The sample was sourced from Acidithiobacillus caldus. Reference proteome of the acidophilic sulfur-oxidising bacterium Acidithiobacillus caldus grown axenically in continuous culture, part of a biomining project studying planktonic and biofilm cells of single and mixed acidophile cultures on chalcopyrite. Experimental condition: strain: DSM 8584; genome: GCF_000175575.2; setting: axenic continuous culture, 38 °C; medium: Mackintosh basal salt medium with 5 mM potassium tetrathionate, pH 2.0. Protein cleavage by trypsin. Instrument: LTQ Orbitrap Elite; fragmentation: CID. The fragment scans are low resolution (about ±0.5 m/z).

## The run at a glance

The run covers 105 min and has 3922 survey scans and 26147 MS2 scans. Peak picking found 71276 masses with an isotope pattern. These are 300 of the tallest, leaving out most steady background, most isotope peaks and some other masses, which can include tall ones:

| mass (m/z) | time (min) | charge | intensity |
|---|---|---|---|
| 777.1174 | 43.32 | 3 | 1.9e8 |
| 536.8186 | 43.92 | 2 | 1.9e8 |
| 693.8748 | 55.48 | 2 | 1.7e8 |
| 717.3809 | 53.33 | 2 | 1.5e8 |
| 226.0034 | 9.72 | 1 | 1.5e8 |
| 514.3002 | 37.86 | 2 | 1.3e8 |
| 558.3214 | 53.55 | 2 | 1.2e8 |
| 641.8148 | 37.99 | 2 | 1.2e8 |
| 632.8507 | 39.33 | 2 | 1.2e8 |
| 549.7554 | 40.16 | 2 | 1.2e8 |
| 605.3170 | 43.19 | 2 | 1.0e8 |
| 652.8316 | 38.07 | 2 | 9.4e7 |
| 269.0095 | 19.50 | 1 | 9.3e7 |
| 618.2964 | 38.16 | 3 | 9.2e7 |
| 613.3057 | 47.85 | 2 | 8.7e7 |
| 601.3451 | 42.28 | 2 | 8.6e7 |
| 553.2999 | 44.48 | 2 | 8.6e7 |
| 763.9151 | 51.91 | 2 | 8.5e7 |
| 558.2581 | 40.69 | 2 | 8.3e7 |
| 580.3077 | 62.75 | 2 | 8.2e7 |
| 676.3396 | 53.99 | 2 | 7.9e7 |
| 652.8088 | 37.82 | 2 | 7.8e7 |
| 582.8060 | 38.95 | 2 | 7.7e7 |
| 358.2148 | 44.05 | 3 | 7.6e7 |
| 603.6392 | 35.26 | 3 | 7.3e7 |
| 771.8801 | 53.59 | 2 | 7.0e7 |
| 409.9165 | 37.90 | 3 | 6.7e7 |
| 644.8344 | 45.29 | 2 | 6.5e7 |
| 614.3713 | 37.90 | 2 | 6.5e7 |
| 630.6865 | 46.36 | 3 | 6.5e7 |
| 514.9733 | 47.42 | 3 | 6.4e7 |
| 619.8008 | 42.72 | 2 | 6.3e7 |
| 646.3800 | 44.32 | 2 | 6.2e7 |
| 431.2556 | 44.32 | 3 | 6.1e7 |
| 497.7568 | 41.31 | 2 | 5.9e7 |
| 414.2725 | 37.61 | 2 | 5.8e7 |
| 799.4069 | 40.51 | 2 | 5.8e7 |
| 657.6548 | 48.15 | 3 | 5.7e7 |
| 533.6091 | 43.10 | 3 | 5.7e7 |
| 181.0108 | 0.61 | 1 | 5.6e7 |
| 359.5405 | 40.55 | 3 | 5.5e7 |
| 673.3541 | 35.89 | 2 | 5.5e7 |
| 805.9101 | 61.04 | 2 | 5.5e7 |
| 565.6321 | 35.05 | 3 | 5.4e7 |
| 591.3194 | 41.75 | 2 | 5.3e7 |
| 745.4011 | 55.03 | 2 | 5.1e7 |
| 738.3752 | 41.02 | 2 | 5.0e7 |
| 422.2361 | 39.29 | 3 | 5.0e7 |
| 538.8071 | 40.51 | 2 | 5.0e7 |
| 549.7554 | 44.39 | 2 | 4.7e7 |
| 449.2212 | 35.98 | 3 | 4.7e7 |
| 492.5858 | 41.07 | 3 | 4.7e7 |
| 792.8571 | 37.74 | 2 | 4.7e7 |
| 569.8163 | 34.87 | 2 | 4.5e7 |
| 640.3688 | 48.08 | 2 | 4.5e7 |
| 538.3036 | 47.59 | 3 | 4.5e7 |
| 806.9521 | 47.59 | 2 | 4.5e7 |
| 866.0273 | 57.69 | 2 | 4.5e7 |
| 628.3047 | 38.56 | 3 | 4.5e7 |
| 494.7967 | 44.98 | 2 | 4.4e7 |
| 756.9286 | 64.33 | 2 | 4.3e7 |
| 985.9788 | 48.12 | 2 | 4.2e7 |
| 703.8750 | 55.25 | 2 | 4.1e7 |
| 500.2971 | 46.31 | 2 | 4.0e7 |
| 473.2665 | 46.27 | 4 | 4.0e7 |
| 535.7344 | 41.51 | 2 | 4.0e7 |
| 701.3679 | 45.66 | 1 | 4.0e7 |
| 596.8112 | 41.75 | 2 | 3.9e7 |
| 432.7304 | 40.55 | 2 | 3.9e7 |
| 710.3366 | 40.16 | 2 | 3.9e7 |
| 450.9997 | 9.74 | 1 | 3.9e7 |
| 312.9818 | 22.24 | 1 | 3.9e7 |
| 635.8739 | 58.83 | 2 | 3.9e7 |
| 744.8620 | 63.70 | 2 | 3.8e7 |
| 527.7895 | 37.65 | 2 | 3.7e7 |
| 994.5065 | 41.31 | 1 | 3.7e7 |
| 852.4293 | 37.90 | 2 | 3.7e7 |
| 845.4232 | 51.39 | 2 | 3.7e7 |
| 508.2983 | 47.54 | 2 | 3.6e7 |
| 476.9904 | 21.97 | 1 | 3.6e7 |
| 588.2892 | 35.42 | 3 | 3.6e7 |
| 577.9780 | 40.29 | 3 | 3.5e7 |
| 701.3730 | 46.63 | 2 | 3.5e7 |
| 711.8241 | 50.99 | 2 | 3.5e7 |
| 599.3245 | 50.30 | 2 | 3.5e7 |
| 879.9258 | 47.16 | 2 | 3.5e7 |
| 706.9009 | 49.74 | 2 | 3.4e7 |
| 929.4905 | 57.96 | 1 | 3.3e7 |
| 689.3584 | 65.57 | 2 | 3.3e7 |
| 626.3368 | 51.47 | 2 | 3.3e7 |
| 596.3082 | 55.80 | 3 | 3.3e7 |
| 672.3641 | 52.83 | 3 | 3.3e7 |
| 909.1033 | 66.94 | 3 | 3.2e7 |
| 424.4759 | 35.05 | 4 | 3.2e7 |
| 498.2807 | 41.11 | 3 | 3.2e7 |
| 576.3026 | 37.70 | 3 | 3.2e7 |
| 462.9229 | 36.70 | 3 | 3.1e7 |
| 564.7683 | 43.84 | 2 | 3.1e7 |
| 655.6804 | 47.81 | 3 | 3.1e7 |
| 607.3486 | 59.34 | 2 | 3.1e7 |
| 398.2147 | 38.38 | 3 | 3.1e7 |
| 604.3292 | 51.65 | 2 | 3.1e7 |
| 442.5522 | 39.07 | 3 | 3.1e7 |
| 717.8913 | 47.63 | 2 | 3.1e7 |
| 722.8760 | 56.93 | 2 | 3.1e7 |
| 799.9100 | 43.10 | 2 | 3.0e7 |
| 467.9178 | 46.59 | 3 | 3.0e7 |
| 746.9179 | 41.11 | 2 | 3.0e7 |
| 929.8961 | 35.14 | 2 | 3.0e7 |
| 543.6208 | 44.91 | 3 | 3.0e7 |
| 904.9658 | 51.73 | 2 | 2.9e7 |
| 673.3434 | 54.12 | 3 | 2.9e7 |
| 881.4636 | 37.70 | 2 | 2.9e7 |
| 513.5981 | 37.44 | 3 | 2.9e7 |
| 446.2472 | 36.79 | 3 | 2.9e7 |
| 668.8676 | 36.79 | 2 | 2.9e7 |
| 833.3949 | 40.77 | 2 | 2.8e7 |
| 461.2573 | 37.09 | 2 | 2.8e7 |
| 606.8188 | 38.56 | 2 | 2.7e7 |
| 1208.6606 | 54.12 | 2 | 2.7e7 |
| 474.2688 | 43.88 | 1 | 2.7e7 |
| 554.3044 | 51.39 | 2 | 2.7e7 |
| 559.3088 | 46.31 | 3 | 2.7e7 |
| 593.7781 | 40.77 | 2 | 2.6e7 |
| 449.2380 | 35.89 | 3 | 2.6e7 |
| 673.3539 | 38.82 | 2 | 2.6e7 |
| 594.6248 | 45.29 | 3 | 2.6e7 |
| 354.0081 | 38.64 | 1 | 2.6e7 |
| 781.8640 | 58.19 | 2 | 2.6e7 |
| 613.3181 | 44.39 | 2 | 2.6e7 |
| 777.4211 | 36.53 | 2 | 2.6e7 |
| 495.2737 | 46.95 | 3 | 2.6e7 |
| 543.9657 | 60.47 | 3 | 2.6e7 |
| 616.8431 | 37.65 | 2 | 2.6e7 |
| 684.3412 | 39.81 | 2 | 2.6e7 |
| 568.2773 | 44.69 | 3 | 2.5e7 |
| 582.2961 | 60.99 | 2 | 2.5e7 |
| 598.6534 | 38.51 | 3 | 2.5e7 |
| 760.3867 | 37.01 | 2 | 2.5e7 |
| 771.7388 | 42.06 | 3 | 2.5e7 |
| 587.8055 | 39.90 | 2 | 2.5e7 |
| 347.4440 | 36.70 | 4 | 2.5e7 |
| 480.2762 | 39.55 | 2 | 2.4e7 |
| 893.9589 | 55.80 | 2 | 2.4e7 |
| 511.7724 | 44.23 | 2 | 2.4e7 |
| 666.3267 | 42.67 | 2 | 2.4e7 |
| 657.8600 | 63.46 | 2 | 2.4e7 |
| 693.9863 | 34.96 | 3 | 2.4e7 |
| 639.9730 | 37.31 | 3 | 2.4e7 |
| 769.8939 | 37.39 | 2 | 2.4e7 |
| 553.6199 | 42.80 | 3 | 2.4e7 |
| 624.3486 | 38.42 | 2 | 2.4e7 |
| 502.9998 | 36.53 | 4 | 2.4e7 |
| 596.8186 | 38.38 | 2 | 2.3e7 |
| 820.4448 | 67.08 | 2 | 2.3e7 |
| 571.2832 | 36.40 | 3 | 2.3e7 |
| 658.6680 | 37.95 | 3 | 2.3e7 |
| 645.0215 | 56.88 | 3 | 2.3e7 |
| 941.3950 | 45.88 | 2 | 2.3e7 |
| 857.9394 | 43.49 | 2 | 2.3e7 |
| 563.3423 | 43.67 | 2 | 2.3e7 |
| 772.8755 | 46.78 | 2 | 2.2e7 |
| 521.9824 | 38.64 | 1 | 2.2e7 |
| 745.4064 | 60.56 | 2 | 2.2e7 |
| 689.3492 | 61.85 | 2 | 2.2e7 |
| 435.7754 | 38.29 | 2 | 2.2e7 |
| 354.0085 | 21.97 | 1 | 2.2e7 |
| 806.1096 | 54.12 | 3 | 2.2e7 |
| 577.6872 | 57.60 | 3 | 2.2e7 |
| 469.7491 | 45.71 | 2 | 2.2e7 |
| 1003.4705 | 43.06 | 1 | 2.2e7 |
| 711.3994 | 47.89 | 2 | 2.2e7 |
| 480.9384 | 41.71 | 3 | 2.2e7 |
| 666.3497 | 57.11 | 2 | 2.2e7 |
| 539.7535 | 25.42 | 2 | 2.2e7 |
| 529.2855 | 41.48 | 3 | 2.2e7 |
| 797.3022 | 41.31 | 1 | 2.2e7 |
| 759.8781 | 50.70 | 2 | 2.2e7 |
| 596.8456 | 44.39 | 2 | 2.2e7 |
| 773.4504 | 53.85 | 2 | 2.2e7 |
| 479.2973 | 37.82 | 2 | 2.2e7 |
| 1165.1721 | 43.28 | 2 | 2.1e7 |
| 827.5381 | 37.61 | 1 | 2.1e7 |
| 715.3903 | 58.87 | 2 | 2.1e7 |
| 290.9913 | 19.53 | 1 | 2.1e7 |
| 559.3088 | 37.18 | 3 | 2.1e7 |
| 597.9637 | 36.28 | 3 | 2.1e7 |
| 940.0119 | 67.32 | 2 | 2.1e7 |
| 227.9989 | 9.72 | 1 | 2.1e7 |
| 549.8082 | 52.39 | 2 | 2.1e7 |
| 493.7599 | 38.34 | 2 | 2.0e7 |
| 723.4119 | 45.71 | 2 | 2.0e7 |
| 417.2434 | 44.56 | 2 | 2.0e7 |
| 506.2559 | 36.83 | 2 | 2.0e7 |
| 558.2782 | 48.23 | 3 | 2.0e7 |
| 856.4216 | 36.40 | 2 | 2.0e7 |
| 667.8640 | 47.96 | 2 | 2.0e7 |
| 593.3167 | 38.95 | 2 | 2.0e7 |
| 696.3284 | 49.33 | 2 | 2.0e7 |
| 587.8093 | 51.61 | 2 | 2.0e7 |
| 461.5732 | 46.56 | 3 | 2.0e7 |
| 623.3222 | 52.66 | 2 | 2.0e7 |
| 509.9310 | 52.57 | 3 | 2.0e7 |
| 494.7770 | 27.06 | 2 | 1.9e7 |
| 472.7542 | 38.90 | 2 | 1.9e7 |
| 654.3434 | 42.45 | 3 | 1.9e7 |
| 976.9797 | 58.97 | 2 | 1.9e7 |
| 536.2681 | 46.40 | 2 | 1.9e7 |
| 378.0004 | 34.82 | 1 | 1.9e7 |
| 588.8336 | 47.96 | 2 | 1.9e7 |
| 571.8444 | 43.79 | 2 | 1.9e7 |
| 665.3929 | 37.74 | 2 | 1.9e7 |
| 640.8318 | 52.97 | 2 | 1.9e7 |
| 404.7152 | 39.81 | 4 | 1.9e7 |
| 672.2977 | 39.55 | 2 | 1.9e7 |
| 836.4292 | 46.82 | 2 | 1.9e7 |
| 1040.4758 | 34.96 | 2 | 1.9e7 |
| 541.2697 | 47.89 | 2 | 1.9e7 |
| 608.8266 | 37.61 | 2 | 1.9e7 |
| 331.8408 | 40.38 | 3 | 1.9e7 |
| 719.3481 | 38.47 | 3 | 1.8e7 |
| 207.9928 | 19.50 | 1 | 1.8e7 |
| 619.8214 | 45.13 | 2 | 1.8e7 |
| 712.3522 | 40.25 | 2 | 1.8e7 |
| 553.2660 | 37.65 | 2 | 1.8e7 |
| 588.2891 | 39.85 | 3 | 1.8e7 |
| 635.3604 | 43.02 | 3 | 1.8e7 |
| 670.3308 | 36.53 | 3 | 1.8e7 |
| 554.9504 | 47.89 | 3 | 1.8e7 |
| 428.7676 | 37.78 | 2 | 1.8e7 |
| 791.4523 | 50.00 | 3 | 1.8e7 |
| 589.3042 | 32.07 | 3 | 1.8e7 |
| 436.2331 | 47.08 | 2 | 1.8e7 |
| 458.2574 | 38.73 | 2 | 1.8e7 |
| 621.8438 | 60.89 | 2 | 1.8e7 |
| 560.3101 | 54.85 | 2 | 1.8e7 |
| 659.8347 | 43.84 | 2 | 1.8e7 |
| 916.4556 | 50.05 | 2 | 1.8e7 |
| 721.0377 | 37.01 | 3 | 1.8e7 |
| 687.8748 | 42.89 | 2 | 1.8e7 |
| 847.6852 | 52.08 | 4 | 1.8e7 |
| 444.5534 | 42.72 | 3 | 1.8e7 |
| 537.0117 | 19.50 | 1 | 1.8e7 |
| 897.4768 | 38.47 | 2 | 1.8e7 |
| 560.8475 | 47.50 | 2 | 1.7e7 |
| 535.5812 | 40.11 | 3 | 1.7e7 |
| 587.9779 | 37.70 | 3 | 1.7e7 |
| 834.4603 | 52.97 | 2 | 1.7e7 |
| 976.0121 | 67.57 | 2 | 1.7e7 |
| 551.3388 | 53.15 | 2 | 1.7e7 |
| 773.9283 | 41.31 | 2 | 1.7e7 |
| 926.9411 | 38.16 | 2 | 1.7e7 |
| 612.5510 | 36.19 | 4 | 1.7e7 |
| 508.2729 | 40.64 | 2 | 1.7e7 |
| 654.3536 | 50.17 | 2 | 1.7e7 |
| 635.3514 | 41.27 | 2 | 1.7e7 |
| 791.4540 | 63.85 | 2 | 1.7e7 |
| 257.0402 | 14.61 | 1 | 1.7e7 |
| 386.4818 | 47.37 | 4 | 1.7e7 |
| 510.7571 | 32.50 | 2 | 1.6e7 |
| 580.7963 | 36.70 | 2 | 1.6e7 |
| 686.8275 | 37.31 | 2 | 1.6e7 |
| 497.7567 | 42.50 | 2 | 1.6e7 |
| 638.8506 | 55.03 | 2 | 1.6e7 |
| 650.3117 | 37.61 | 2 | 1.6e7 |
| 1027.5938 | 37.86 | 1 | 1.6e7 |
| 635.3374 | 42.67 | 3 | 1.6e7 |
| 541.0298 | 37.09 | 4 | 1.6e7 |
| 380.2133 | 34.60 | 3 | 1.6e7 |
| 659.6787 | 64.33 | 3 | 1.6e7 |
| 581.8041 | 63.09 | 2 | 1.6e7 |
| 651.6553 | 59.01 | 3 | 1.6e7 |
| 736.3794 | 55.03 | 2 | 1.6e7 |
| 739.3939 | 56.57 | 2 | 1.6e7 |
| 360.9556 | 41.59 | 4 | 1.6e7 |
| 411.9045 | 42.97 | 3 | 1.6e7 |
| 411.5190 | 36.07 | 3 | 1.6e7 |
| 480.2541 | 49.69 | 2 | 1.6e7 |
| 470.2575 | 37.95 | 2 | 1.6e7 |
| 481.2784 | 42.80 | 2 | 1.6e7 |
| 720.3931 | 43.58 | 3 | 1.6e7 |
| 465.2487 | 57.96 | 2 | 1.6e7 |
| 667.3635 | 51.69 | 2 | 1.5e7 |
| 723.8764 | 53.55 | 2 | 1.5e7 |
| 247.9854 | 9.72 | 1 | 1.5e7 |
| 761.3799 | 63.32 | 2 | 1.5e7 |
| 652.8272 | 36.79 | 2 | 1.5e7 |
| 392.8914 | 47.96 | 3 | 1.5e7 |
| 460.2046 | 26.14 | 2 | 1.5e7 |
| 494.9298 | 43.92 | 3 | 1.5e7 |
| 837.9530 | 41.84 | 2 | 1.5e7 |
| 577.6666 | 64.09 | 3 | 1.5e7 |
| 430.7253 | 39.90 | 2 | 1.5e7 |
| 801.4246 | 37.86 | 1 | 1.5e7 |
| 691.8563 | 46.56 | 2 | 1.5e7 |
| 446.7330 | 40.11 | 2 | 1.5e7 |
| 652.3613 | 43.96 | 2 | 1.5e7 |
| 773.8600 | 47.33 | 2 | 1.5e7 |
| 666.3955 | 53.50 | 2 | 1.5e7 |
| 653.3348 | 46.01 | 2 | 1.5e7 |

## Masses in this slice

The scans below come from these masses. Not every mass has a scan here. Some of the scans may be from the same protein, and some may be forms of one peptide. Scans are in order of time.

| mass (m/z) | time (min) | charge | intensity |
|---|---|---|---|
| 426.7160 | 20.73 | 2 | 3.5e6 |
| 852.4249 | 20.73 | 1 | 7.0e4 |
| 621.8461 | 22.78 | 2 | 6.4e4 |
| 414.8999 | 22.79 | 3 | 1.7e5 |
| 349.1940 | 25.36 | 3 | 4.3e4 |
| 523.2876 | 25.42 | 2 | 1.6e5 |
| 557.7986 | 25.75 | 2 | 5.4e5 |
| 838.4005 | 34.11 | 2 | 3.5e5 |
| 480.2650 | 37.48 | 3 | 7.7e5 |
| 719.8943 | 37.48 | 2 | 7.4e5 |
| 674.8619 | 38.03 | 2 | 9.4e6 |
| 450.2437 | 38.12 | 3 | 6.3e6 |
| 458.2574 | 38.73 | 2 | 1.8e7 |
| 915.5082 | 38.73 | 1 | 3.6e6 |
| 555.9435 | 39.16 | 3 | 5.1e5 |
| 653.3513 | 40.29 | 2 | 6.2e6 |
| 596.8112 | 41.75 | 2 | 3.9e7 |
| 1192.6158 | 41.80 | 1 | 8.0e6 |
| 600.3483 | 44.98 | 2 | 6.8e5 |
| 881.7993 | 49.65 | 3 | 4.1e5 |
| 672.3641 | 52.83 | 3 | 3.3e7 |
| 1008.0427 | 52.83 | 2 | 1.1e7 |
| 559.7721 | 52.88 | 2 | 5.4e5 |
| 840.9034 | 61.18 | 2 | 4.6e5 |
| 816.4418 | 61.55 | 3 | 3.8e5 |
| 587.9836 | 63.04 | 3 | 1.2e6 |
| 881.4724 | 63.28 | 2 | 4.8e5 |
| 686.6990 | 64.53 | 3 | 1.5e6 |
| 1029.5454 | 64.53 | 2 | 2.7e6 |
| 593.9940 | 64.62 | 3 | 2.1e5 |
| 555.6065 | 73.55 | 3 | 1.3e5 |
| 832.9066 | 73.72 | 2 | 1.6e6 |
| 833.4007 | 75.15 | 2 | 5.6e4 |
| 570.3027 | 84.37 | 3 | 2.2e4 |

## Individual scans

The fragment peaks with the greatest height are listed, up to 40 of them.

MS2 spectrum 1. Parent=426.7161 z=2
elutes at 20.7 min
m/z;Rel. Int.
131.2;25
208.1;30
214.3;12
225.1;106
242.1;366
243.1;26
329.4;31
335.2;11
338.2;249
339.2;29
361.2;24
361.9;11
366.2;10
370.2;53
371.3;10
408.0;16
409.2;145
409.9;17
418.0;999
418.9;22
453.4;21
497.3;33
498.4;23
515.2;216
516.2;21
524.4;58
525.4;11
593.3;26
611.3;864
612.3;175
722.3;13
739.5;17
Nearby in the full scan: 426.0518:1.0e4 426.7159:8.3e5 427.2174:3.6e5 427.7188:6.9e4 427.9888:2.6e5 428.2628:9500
Sequence: LQSADYR
How sure: 99%
From: SoxAX cytochrome complex subunit A (BAE27_09495, A0A1E7YLZ3)
Fragment ions: prec-H2O^2 = 418.0, y5 = 611.3, b2 = 242.1, y2 = 338.2, b5 = 515.2, y5 M+1 = 612.3, b2-NH3 = 225.1, y4 = 524.4, y6^2 = 370.2, b5-H2O = 497.3, b3 = 329.4, y5-H2O = 593.3, y3 = 453.4, b5 M+1 = 516.2, y4 M+1 = 525.4

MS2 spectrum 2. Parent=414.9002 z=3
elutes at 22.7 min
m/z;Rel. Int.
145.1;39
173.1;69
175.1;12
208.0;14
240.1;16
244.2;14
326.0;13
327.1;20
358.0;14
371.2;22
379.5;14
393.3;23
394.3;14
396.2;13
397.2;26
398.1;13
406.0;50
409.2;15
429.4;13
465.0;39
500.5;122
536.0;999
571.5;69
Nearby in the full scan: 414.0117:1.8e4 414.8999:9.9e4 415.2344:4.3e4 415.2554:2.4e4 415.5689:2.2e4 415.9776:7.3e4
Sequence: TAAAAVTEQPRK
How sure: 99%
From: Uncharacterized protein (BAE27_06965, A0A1E7YNC0)
Fragment ions: y10^2 = 536.0, y9^2 = 500.5, y11^2 = 571.5, b2 = 173.1, y8^2 = 465.0, a2 = 145.1

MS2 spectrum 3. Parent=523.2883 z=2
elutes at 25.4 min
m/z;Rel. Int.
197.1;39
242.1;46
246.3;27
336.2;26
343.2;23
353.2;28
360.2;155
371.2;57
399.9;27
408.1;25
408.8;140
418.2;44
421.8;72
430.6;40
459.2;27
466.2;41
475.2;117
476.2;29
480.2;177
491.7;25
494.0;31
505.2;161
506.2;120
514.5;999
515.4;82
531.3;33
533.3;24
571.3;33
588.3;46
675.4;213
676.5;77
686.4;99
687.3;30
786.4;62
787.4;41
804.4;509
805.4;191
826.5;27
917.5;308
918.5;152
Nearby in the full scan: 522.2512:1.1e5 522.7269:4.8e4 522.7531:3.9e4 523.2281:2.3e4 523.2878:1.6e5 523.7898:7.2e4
Sequence: KIESLDNAR
How sure: 99%
From: Uncharacterized protein (BAE27_06965, A0A1E7YNC0)
Fragment ions: prec-H2O^2 = 514.5, y7 = 804.4, y8 = 917.5, y6 = 675.4, y7 M+1 = 805.4, y3 = 360.2, y8 M+1 = 918.5, y4 = 475.2, b6 = 686.4, y6 M+1 = 676.5, y7-H2O = 786.4, b3 = 371.2, y5 = 588.3, b2 = 242.1, b6 M+1 = 687.3, y4 M+1 = 476.2, b3-H2O = 353.2, y2 = 246.3, y8^2 = 459.2

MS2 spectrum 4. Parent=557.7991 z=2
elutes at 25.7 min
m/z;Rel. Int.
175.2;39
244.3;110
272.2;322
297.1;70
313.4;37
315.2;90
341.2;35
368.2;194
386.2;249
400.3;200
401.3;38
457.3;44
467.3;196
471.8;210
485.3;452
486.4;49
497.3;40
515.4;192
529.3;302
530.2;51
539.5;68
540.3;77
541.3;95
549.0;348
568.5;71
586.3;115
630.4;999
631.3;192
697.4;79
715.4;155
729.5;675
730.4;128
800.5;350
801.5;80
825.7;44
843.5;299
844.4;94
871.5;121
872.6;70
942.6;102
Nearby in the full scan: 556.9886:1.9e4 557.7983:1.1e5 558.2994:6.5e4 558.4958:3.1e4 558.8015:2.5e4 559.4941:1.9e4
Sequence: TAAAAVTEQPR
How sure: 99%
From: Uncharacterized protein (BAE27_06965, A0A1E7YNC0)
Fragment ions: y5 = 630.4, y6 = 729.5, b6 = 485.3, y7 = 800.5, prec-H2O^2 = 549.0, y2 = 272.2, y4 = 529.3, b9 = 843.5, b5 = 386.2, y9^2 = 471.8, y3 = 400.3, b6-H2O = 467.3, b5-H2O = 368.2, y5 M+1 = 631.3, b8 = 715.4, y6 M+1 = 730.4, y8 = 871.5, b7 = 586.3, b3 = 244.3, y9 = 942.6, b9 M+1 = 844.4, b4 = 315.2, y7 M+1 = 801.5, b8-H2O = 697.4, y8 M+1 = 872.6, b4-H2O = 297.1, y4 M+1 = 530.2, b6 M+1 = 486.4, a6 = 457.3, y1 = 175.2, y3 M+1 = 401.3

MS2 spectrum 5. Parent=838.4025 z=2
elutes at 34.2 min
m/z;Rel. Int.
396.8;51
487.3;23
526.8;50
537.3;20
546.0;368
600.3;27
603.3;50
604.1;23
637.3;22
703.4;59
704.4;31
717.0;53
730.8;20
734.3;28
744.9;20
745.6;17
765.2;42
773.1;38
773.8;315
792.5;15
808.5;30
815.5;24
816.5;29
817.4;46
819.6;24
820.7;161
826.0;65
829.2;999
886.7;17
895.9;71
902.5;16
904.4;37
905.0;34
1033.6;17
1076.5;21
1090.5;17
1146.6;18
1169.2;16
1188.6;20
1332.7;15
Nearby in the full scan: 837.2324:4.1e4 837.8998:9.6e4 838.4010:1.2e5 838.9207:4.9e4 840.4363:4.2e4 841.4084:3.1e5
Sequence: no peptide assigned

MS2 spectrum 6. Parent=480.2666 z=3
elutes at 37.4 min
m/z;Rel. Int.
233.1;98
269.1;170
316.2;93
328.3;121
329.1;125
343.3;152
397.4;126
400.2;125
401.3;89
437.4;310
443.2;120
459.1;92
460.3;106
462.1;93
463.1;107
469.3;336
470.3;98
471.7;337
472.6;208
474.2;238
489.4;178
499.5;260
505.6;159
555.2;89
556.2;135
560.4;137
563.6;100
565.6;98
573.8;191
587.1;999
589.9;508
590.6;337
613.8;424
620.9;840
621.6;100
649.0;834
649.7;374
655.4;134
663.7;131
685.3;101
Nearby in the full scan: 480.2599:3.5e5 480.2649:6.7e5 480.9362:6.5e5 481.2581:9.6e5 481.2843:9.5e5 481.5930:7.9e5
Sequence: AAADLLNDPQVRR
How sure: 99%
From: Probable inorganic carbon transporter subunit DabA (dabA, A0A1E7YT73)
Fragment ions: y11^2 = 649.0, y10^2 = 613.8, y8^2 = 499.5, b10^2 = 505.6, y9^2 = 556.2, y5 = 655.4, b4 = 329.1

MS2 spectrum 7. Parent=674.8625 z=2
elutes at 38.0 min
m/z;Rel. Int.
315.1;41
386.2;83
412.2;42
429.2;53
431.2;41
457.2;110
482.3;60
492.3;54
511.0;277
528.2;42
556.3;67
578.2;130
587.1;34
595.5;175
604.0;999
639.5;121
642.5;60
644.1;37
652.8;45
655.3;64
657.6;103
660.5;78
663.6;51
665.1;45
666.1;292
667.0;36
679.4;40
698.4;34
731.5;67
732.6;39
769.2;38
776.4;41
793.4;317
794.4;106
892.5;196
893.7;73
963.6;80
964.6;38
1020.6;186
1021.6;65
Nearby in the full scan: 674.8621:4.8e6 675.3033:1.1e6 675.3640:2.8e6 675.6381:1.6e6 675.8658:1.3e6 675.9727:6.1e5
Sequence: AAWGAVNTFQKR
How sure: 99%
From: SoxAX cytochrome complex subunit A (BAE27_09495, A0A1E7YLZ3)
Fragment ions: y10^2 = 604.0, y6 = 793.4, prec-H2O^2 = 666.1, y9^2 = 511.0, y7 = 892.5, y9 = 1020.6, y4 = 578.2, y11^2 = 639.5, b5 = 457.2, y6 M+1 = 794.4, b4 = 386.2, y8 = 963.6, y7 M+1 = 893.7, b6 = 556.3, y9 M+1 = 1021.6, y8^2 = 482.3, a5 = 429.2, a6 = 528.2, y6-NH3 = 776.4, y3 = 431.2, y5 = 679.4, y8 M+1 = 964.6

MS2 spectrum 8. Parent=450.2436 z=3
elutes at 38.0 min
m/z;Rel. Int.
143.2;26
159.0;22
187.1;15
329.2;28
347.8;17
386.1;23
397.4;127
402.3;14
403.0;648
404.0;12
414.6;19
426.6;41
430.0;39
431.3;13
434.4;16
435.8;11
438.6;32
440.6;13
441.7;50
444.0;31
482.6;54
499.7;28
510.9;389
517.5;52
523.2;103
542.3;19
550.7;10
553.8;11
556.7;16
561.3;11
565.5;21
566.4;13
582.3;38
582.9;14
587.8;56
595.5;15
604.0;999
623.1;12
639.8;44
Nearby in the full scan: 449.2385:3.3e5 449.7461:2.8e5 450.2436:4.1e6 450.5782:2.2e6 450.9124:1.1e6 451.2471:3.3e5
Same neutral mass as scan 7, in a different charge state and at about the same time. Recurring here: that scan's b4, y8^2, y9^2 and y10^2.
Sequence: AAWGAVNTFQKR
How sure: 99%
From: SoxAX cytochrome complex subunit A (BAE27_09495, A0A1E7YLZ3)
Fragment ions: y10^2 = 604.0, y10^3 = 403.0, y9^2 = 510.9, y6^2 = 397.4, b11^2 = 587.8, y8^2 = 482.6, b3 = 329.2, b2 = 143.2, b4 = 386.1, imm. W = 159.0

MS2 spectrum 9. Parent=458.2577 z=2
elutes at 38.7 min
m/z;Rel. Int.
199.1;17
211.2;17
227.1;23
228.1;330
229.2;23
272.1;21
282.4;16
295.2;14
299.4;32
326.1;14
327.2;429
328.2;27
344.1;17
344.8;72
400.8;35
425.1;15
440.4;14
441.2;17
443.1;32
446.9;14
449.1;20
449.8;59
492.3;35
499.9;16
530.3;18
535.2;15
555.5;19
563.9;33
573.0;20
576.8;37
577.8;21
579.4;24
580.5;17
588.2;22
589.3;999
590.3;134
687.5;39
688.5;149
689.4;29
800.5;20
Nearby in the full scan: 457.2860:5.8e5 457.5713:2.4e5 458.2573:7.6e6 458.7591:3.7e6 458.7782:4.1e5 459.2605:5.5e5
Sequence: INVPGYRP
How sure: 99%
From: SoxAX cytochrome complex subunit A (BAE27_09495, A0A1E7YLZ3)
Fragment ions: y5 = 589.3, b3 = 327.2, b2 = 228.1, y6 = 688.5, y5 M+1 = 590.3, y6^2 = 344.8, b7^2 = 400.8, y4 = 492.3, a3 = 299.4, y6 M+1 = 689.4, y2 = 272.1, b7 = 800.5

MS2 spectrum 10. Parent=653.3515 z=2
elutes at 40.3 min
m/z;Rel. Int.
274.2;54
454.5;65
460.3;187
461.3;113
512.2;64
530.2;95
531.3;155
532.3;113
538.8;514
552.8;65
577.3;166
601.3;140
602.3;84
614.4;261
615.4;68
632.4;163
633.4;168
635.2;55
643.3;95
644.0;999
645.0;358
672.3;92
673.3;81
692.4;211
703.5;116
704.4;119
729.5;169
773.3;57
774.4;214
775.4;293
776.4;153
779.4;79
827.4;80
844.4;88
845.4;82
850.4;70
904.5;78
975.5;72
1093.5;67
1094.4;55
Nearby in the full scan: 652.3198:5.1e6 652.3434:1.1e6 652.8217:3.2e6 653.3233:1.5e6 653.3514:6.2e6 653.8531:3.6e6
Sequence: RAAYDDVVALGR
How sure: 80%
Lower-ranked matches: ELFAATAEARAR [5%]; something else [15%]
From: Uncharacterized protein (BAE27_06965, A0A1E7YNC0), if the peptide is right
Fragment ions for the first candidate: prec-H2O^2 = 644.0, y6 = 614.4, b7-NH3 = 774.4, b6 = 692.4, y7 = 729.5, b5 = 577.3, y8 = 844.4, y8-NH3 = 827.4, y6 M+1 = 615.4, b7-H2O = 773.3

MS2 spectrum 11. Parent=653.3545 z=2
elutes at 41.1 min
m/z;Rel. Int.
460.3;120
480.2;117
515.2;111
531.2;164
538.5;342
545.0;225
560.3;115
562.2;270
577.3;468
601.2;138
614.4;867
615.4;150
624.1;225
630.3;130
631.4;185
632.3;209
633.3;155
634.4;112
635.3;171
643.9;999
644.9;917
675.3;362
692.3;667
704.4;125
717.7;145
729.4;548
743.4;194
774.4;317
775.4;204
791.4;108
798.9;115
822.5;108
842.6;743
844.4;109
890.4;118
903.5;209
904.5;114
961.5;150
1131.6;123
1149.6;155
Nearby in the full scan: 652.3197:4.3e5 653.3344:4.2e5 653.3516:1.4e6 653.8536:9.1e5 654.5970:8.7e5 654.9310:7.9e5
Sequence: RAAYDDVVALGR
How sure: 99%
From: Uncharacterized protein (BAE27_06965, A0A1E7YNC0)
Fragment ions: prec-H2O^2 = 643.9, y6 = 614.4, b6 = 692.3, y7 = 729.4, b5 = 577.3, y11 = 1149.6, b9 = 961.5, y6 M+1 = 615.4, b11 = 1131.6, b8 = 890.4, b5-NH3 = 560.3, y5 = 515.2, y8 = 844.4, b7 = 791.4

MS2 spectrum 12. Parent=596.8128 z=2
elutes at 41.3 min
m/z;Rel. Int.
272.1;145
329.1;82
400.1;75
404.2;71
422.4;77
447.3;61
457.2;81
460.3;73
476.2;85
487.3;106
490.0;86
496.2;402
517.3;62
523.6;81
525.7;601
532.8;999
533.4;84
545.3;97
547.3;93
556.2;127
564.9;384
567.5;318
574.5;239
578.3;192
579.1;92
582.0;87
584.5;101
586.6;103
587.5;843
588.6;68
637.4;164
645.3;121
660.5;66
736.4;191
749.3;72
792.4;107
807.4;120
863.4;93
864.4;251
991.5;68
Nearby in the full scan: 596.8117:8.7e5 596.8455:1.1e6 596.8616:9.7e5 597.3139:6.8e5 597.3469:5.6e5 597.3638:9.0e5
Compared with scan 7, this peptide measures about 156.10 Da lighter. Shared peaks include scan 7's b5 and b6. Moved by the same mass: that scan's y4 to 422.4 (y3 here), y6 to 637.4 (y5 here), y7 to 736.4 (y6 here), y8 to 807.4 (y7 here), y9 to 864.4 (y8 here).
Sequence: AAWGAVNTFQK
How sure: 99%
From: SoxAX cytochrome complex subunit A (BAE27_09495, A0A1E7YLZ3)
Fragment ions: prec-H2O^2 = 587.5, y9^2 = 525.7, y8 = 864.4, y6 = 736.4, y5 = 637.4, b6 = 556.2, y7 = 807.4, b3 = 329.1, b5 = 457.2, y3 = 422.4

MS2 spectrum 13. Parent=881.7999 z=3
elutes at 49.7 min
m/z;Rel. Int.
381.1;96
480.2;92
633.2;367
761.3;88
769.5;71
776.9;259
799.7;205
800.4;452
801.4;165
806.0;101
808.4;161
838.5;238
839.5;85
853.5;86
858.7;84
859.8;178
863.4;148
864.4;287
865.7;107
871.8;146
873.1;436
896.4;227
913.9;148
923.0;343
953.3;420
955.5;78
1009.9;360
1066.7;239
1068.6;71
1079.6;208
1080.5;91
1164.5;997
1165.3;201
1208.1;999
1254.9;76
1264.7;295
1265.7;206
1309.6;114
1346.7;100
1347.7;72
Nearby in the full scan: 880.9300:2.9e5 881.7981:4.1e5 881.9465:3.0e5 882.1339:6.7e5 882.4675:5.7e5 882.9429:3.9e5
Sequence: TQSPVLLNPQVHVTEEAPAETVQR
How sure: 90%
From: Probable inorganic carbon transporter subunit DabA (dabA, A0A1E7YT73)
Fragment ions: y21^2 = 1164.5, y7 = 800.4, y17^2 = 953.3, y18^2 = 1009.9, y15-H2O^2 = 838.5, y16^2 = 896.4, y7 M+1 = 801.4, b17-H2O^2 or b17-NH3^2 = 913.9, b8 = 853.5

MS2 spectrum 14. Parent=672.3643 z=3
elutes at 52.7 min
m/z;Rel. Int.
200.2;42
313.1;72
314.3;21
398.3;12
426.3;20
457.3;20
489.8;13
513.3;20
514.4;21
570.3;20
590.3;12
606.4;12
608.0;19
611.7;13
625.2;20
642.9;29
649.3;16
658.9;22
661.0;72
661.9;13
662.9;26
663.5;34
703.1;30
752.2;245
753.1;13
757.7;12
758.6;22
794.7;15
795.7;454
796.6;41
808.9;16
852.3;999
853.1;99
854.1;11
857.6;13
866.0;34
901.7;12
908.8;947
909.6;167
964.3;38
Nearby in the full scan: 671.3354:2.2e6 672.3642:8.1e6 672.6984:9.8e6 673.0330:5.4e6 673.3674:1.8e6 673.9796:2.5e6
Sequence: AQIISPLLGQSAHYPTYR
How sure: 90%
From: SoxAX cytochrome complex subunit A (BAE27_09495, A0A1E7YLZ3)
Fragment ions: y15^2 = 852.3, y16^2 = 908.8, y14^2 = 795.7, y13^2 = 752.2, b3 = 313.1, b2 = 200.2, b13^2 = 658.9, b5 = 513.3

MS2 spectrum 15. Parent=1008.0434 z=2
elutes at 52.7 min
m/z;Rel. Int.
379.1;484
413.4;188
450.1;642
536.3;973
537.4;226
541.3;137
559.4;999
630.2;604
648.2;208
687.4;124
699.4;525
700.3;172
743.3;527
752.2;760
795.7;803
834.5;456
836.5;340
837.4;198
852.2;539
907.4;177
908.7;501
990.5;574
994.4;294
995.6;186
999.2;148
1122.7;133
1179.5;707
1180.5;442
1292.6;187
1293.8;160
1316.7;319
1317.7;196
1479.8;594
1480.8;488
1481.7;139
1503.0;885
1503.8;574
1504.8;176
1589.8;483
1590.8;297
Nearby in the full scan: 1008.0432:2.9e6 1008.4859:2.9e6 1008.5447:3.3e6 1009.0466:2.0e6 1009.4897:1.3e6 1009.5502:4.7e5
Same neutral mass as scan 14, in a different charge state and at about the same time. The peaks in common include that scan's y13^2, y14^2, y15^2 and y16^2.
Sequence: AQIISPLLGQSAHYPTYR
How sure: 99%
From: SoxAX cytochrome complex subunit A (BAE27_09495, A0A1E7YLZ3)
Fragment ions: y4 = 536.3, y13 = 1503.0, y14^2 = 795.7, y13^2 = 752.2, y10 = 1179.5, b14 = 1479.8, y13 M+1 = 1503.8, y15^2 = 852.2, y5 = 699.4, y16^2 = 908.7, b14 M+1 = 1480.8, y14 = 1589.8, y10 M+1 = 1180.5, y6 or b8 = 836.5, b13 = 1316.7, y14 M+1 = 1590.8, y8 = 994.4, y4 M+1 = 537.4, b13 M+1 = 1317.7, y11 = 1292.6, y7 = 907.4, y5 M+1 = 700.3, y11 M+1 = 1293.8, prec-H2O^2 = 999.2, y9 = 1122.7

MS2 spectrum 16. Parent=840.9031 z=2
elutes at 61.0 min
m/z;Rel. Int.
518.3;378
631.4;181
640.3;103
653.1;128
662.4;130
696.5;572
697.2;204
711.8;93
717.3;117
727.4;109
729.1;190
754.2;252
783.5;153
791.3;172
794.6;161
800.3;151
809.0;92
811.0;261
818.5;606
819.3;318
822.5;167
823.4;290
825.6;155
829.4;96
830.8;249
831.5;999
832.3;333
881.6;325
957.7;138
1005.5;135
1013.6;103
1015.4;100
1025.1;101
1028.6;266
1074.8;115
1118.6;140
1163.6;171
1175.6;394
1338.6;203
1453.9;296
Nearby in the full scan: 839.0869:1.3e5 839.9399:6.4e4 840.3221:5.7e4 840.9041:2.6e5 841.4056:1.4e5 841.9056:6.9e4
Sequence: NLDYFM(+15.99)SYISNGIK
How sure: 99%
From: SoxAX cytochrome complex subunit A (BAE27_09495, A0A1E7YLZ3)
Fragment ions: prec-H2O^2 = 831.5, y10 = 1175.6, y5 = 518.3, y8 = 881.6, y9 = 1028.6, y11 = 1338.6, y6 = 631.4, b9 = 1163.6, y7 = 794.6, b6 = 800.3, y12^2 = 727.4

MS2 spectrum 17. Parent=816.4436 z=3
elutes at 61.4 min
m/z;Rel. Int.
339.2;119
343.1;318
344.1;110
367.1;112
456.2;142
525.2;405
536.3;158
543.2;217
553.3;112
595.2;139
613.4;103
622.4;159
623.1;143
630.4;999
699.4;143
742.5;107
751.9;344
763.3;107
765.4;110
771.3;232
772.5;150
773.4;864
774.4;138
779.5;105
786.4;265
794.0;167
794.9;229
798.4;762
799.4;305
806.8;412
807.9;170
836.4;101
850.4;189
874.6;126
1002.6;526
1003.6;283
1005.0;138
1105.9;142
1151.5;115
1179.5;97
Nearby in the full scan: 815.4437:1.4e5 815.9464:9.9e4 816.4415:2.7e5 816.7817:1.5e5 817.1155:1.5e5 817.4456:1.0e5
Relative to scan 15, this peptide measures about 432.24 Da heavier. Shared peaks include that scan's y4, y5, y10 and y13^2.
Sequence: YLRAQIISPLLGQSAHYPTYR
How sure: 55%
Lower-ranked matches: something else [45%]
From: SoxAX cytochrome complex subunit A (BAE27_09495, A0A1E7YLZ3), if the peptide is right
Fragment ions: b15^2 = 806.8, y13^2 = 751.9, y14-H2O^2 = 786.4, b14^2 = 771.3, y4 = 536.3, y5 = 699.4, b18^2 = 1005.0, y6 = 836.4, y10 = 1179.5

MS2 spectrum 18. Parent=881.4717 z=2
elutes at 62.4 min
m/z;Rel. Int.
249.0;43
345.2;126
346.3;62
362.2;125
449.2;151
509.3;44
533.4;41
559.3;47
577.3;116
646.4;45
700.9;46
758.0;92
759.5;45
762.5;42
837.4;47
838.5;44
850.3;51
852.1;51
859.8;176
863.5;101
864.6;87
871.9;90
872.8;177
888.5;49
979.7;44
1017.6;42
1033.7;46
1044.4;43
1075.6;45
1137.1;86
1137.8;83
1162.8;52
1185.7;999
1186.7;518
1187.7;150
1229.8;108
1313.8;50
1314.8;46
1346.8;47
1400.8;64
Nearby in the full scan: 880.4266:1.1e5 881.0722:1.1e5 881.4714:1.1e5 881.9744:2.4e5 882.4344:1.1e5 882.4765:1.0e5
Sequence: (-17.03)-QHISKPAEELLQMVR
How sure: 99%
From: Uncharacterized protein (BAE27_06965, A0A1E7YNC0)
Fragment ions: y10 = 1185.7, y10 M+1 = 1186.7, prec-H2O^2 = 872.8, b4 = 449.2, b3-NH3 = 345.2, b3 = 362.2, b5 = 577.3, b11 = 1229.8, y12 = 1400.8, y11 = 1313.8, y7 = 888.5, b5-H2O = 559.3, y11 M+1 = 1314.8, y12^2 = 700.9, y6 = 759.5, y8^2 = 509.3, b2 = 249.0, y8 = 1017.6, y4 = 533.4

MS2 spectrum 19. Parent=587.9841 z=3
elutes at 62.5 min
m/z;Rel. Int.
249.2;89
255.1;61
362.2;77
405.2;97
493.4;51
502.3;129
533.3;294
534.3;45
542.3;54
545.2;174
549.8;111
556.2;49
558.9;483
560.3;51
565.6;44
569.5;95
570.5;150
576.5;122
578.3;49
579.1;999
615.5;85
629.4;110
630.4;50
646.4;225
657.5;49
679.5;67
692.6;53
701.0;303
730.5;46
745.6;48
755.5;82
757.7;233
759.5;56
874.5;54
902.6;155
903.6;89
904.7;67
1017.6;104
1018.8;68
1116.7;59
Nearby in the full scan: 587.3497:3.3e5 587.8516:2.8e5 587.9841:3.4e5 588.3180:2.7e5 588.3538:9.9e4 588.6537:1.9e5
Same neutral mass as scan 18, at another charge and at about the same time. The peaks in common include scan 18's b2, b3, y4, y6, y8 and y12^2.
Sequence: (-17.03)-QHISKPAEELLQMVR
How sure: 99%
From: Uncharacterized protein (BAE27_06965, A0A1E7YNC0)
Fragment ions: b10^2 = 558.9, y12^2 = 701.0, y4 = 533.3, y13^2 = 757.7, y5 = 646.4, y9^2 or y14-H2O^3 = 545.2, b9^2 = 502.3, b10-H2O^2 = 549.8, y5-NH3 = 629.4, y8 = 1017.6, y3 = 405.2, b2 = 249.2, b11^2 = 615.5, b3 = 362.2, y8 M+1 = 1018.8, b12^2 = 679.5, b10 = 1116.7, y6 = 759.5, b8 = 874.5, b9-H2O^2 = 493.4, b5-NH3 = 560.3, y5-NH3 M+1 = 630.4, y4 M+1 = 534.3

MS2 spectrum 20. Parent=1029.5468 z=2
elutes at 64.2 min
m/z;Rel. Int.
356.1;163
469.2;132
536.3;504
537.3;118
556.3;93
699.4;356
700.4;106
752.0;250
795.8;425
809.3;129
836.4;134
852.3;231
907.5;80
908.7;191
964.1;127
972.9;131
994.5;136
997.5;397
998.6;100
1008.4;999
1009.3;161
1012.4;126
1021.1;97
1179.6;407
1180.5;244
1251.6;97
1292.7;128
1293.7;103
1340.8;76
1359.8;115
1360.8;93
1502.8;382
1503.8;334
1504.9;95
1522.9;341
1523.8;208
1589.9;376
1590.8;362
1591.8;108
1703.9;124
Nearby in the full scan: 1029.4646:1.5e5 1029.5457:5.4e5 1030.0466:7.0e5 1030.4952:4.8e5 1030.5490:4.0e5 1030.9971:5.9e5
Against scan 15, this peptide measures about 43.01 Da heavier. Shared peaks include scan 15's y8, y10, y11, y13, y13^2, y14, y14^2 and y16^2. Moved by the same mass: that scan's b13 to 1359.8, b14 to 1522.9.
Sequence: (+43.01)-AQIISPLLGQSAHYPTYR
How sure: 85%
Lower-ranked matches: something else [15%]
From: SoxAX cytochrome complex subunit A (BAE27_09495, A0A1E7YLZ3)
Fragment ions: y4 = 536.3, y14^2 = 795.8, y10 = 1179.6, y13 = 1502.8, y14 = 1589.9, y14 M+1 = 1590.8, y5 = 699.4, b14 = 1522.9, y13 M+1 = 1503.8, y13^2 = 752.0, y10 M+1 = 1180.5, b14 M+1 = 1523.8, y16^2 = 908.7, b3 = 356.1, y8 = 994.5, y6 = 836.4, b4 = 469.2, y17^2 = 972.9, y11 = 1292.7, b16-NH3 = 1703.9, y4 M+1 = 537.3, b13 = 1359.8, y5 M+1 = 700.4, y11 M+1 = 1293.7, b13 M+1 = 1360.8, b5 = 556.3, y7 = 907.5

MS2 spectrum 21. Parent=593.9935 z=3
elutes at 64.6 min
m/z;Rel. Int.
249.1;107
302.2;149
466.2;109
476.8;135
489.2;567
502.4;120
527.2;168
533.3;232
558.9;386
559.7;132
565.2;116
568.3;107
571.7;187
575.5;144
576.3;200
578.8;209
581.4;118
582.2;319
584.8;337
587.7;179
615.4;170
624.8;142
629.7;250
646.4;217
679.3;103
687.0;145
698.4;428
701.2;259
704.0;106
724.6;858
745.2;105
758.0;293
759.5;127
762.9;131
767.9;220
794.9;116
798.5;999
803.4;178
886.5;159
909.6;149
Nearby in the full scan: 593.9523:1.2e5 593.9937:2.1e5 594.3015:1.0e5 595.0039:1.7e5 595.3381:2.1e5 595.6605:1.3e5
Sequence: QHISKPAEELLQMVR at M+1
How sure: 85%
Lower-ranked matches: something else [15%]
From: Uncharacterized protein (BAE27_06965, A0A1E7YNC0)
Fragment ions: y12^2 = 701.2, y4 = 533.3, y5 = 646.4, b5-H2O = 576.3, prec-H2O^3 = 587.7, y6 = 759.5, b4 = 466.2

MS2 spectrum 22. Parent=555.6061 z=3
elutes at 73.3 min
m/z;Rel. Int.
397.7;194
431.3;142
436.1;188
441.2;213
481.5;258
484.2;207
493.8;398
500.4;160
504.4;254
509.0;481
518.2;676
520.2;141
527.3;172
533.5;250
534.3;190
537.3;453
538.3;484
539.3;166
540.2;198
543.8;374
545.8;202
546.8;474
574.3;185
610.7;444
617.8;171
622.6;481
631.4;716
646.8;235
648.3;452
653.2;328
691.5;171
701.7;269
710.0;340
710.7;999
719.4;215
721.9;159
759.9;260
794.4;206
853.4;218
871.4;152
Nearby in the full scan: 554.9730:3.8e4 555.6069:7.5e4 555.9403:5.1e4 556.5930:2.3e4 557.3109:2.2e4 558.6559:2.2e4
Relative to scan 16, the neutral mass is about 16.00 Da lighter. Shared peaks include scan 16's y5, y6 and y7. Moved by the same mass, divided by the ion's charge: that scan's y12^2 to 719.4.
Sequence: NLDYFMSYISNGIK
How sure: 99%
From: SoxAX cytochrome complex subunit A (BAE27_09495, A0A1E7YLZ3)
Fragment ions: y6 = 631.4, y5 = 518.2, b8-H2O^2 = 509.0, b5 = 653.2, b13^2 = 759.9, y12^2 = 719.4, y8^2 = 441.2, y7 = 794.4, y7^2 = 397.7, b7^2 = 436.1, b9^2 = 574.3, b10^2 = 617.8, b7 = 871.4, y4 = 431.3

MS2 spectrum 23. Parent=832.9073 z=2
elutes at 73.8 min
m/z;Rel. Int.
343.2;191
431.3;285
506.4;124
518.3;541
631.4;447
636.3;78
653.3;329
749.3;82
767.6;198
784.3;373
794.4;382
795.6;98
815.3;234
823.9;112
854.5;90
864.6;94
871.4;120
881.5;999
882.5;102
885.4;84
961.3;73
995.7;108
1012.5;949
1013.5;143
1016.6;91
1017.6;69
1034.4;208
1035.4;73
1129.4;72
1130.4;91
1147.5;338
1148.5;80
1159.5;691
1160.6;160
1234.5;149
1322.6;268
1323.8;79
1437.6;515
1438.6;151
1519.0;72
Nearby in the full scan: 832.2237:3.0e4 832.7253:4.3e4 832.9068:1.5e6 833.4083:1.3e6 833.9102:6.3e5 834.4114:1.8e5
The same neutral mass as scan 22, at another charge. Shared peaks include that scan's b5, b7, y4, y5, y6 and y7.
Sequence: NLDYFMSYISNGIK
How sure: 99%
From: SoxAX cytochrome complex subunit A (BAE27_09495, A0A1E7YLZ3)
Fragment ions: y8 = 881.5, y9 = 1012.5, y10 = 1159.5, y5 = 518.3, y12 = 1437.6, y6 = 631.4, y7 = 794.4, b6 = 784.3, b9 = 1147.5, b5 = 653.3, y4 = 431.3, y11 = 1322.6, b8 = 1034.4, b3 = 343.2, y10 M+1 = 1160.6, y12 M+1 = 1438.6, b10 = 1234.5, y9 M+1 = 1013.5, b4 = 506.4, b7 = 871.4, prec-H2O^2 = 823.9, y8 M+1 = 882.5, y7 M+1 = 795.6, b9 M+1 = 1148.5, y11 M+1 = 1323.8, b5-NH3 = 636.3, b8 M+1 = 1035.4, b9-H2O = 1129.4

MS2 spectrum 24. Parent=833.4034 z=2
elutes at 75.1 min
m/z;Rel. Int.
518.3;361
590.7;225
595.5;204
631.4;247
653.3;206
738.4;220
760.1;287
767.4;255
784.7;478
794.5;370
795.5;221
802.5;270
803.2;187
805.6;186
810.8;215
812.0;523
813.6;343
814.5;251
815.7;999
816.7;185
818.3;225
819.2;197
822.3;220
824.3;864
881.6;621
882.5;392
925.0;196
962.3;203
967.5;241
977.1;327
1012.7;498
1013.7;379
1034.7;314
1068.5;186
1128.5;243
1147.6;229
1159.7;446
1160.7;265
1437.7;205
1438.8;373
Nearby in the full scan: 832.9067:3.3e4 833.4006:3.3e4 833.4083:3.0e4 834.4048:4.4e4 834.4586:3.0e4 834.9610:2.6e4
Sequence: NLDYFMSYISNGIK at M+1
How sure: 90%
From: SoxAX cytochrome complex subunit A (BAE27_09495, A0A1E7YLZ3)
Fragment ions: prec-H2O^2 = 824.3, y8 = 881.6, y9 = 1012.7, y10 = 1159.7, y8 M+1 = 882.5, y9 M+1 = 1013.7, y7 = 794.5, y5 = 518.3, b8 = 1034.7, y10 M+1 = 1160.7, b6-NH3 = 767.4, y6 = 631.4, b9 = 1147.6, y7 M+1 = 795.5, b5 = 653.3, y12 = 1437.7

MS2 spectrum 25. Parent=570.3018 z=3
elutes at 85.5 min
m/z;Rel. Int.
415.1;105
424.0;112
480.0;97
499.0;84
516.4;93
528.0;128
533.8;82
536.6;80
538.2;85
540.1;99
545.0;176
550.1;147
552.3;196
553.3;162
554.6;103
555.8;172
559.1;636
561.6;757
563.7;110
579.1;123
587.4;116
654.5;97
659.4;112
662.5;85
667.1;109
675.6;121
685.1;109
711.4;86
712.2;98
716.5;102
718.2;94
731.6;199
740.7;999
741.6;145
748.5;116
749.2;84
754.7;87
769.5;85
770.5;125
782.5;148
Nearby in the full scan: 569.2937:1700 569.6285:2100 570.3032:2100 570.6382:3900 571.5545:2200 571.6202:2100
Sequence: TQEELHAALEAQLQK
How sure: 99%
From: Uncharacterized protein (BAE27_06965, A0A1E7YNC0)
Fragment ions: y13^2 = 740.7, b10^2 = 561.6, y5 = 587.4, y6 = 716.5, y4 = 516.4

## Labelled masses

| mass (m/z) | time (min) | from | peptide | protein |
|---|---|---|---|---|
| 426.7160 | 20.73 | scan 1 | LQSADYR | SoxAX cytochrome complex subunit A (A0A1E7YLZ3) |
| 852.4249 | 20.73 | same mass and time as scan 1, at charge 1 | LQSADYR | SoxAX cytochrome complex subunit A (A0A1E7YLZ3) |
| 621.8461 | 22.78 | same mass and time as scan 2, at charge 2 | TAAAAVTEQPRK | Uncharacterized protein (A0A1E7YNC0) |
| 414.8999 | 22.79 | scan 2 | TAAAAVTEQPRK | Uncharacterized protein (A0A1E7YNC0) |
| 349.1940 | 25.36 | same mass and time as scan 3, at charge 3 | KIESLDNAR | Uncharacterized protein (A0A1E7YNC0) |
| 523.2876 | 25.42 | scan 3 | KIESLDNAR | Uncharacterized protein (A0A1E7YNC0) |
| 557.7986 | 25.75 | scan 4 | TAAAAVTEQPR | Uncharacterized protein (A0A1E7YNC0) |
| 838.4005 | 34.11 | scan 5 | unknown | - |
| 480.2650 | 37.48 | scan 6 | AAADLLNDPQVRR | dabA |
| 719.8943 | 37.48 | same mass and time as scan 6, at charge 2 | AAADLLNDPQVRR | dabA |
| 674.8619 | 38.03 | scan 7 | AAWGAVNTFQKR | SoxAX cytochrome complex subunit A (A0A1E7YLZ3) |
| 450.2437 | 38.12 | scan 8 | AAWGAVNTFQKR | SoxAX cytochrome complex subunit A (A0A1E7YLZ3) |
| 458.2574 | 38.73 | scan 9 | INVPGYRP | SoxAX cytochrome complex subunit A (A0A1E7YLZ3) |
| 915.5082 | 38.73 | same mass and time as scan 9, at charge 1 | INVPGYRP | SoxAX cytochrome complex subunit A (A0A1E7YLZ3) |
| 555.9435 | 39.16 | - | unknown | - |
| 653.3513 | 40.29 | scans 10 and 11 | RAAYDDVVALGR | Uncharacterized protein (A0A1E7YNC0) |
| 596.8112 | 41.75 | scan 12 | AAWGAVNTFQK | SoxAX cytochrome complex subunit A (A0A1E7YLZ3) |
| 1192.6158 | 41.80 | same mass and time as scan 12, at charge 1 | AAWGAVNTFQK | SoxAX cytochrome complex subunit A (A0A1E7YLZ3) |
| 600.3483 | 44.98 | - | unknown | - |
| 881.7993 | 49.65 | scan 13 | TQSPVLLNPQVHVTEEAPAETVQR | dabA |
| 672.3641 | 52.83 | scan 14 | AQIISPLLGQSAHYPTYR | SoxAX cytochrome complex subunit A (A0A1E7YLZ3) |
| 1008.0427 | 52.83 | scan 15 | AQIISPLLGQSAHYPTYR | SoxAX cytochrome complex subunit A (A0A1E7YLZ3) |
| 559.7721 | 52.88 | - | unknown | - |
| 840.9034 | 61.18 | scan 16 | NLDYFM(+15.99)SYISNGIK | SoxAX cytochrome complex subunit A (A0A1E7YLZ3) |
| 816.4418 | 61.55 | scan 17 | YLRAQIISPLLGQSAHYPTYR (uncertain) | SoxAX cytochrome complex subunit A (A0A1E7YLZ3), if the peptide is right |
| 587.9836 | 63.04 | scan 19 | (-17.03)-QHISKPAEELLQMVR | Uncharacterized protein (A0A1E7YNC0) |
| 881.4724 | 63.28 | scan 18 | (-17.03)-QHISKPAEELLQMVR | Uncharacterized protein (A0A1E7YNC0) |
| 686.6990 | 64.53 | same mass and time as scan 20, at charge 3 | (+43.01)-AQIISPLLGQSAHYPTYR | SoxAX cytochrome complex subunit A (A0A1E7YLZ3) |
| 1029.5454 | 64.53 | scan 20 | (+43.01)-AQIISPLLGQSAHYPTYR | SoxAX cytochrome complex subunit A (A0A1E7YLZ3) |
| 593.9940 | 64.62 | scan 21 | QHISKPAEELLQMVR at M+1 | Uncharacterized protein (A0A1E7YNC0) |
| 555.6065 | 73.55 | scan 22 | NLDYFMSYISNGIK | SoxAX cytochrome complex subunit A (A0A1E7YLZ3) |
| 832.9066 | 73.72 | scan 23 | NLDYFMSYISNGIK | SoxAX cytochrome complex subunit A (A0A1E7YLZ3) |
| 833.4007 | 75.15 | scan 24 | NLDYFMSYISNGIK at M+1 | SoxAX cytochrome complex subunit A (A0A1E7YLZ3) |
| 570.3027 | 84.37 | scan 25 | TQEELHAALEAQLQK | Uncharacterized protein (A0A1E7YNC0) |

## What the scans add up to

- Scans 1, 7, 8, 9, 12, 14, 15, 16, 20, 22, 23 and 24: 6 peptides of SoxAX cytochrome complex subunit A (BAE27_09495, A0A1E7YLZ3). These scans cover residues 216-245 and 260-288 of its 288 residues. Scan 17 may belong here too.
- Scans 2, 3, 4, 11, 18, 19, 21 and 25: 6 peptides of Uncharacterized protein (BAE27_06965, A0A1E7YNC0). These scans cover residues 14-25, 33-47, 58-66 and 110-136 of its 138 residues. Scan 10 may belong here too.
- Scans 6 and 13: 2 peptides of Probable inorganic carbon transporter subunit DabA (dabA, A0A1E7YT73). These scans cover residues 372-395 and 526-538 of its 801 residues.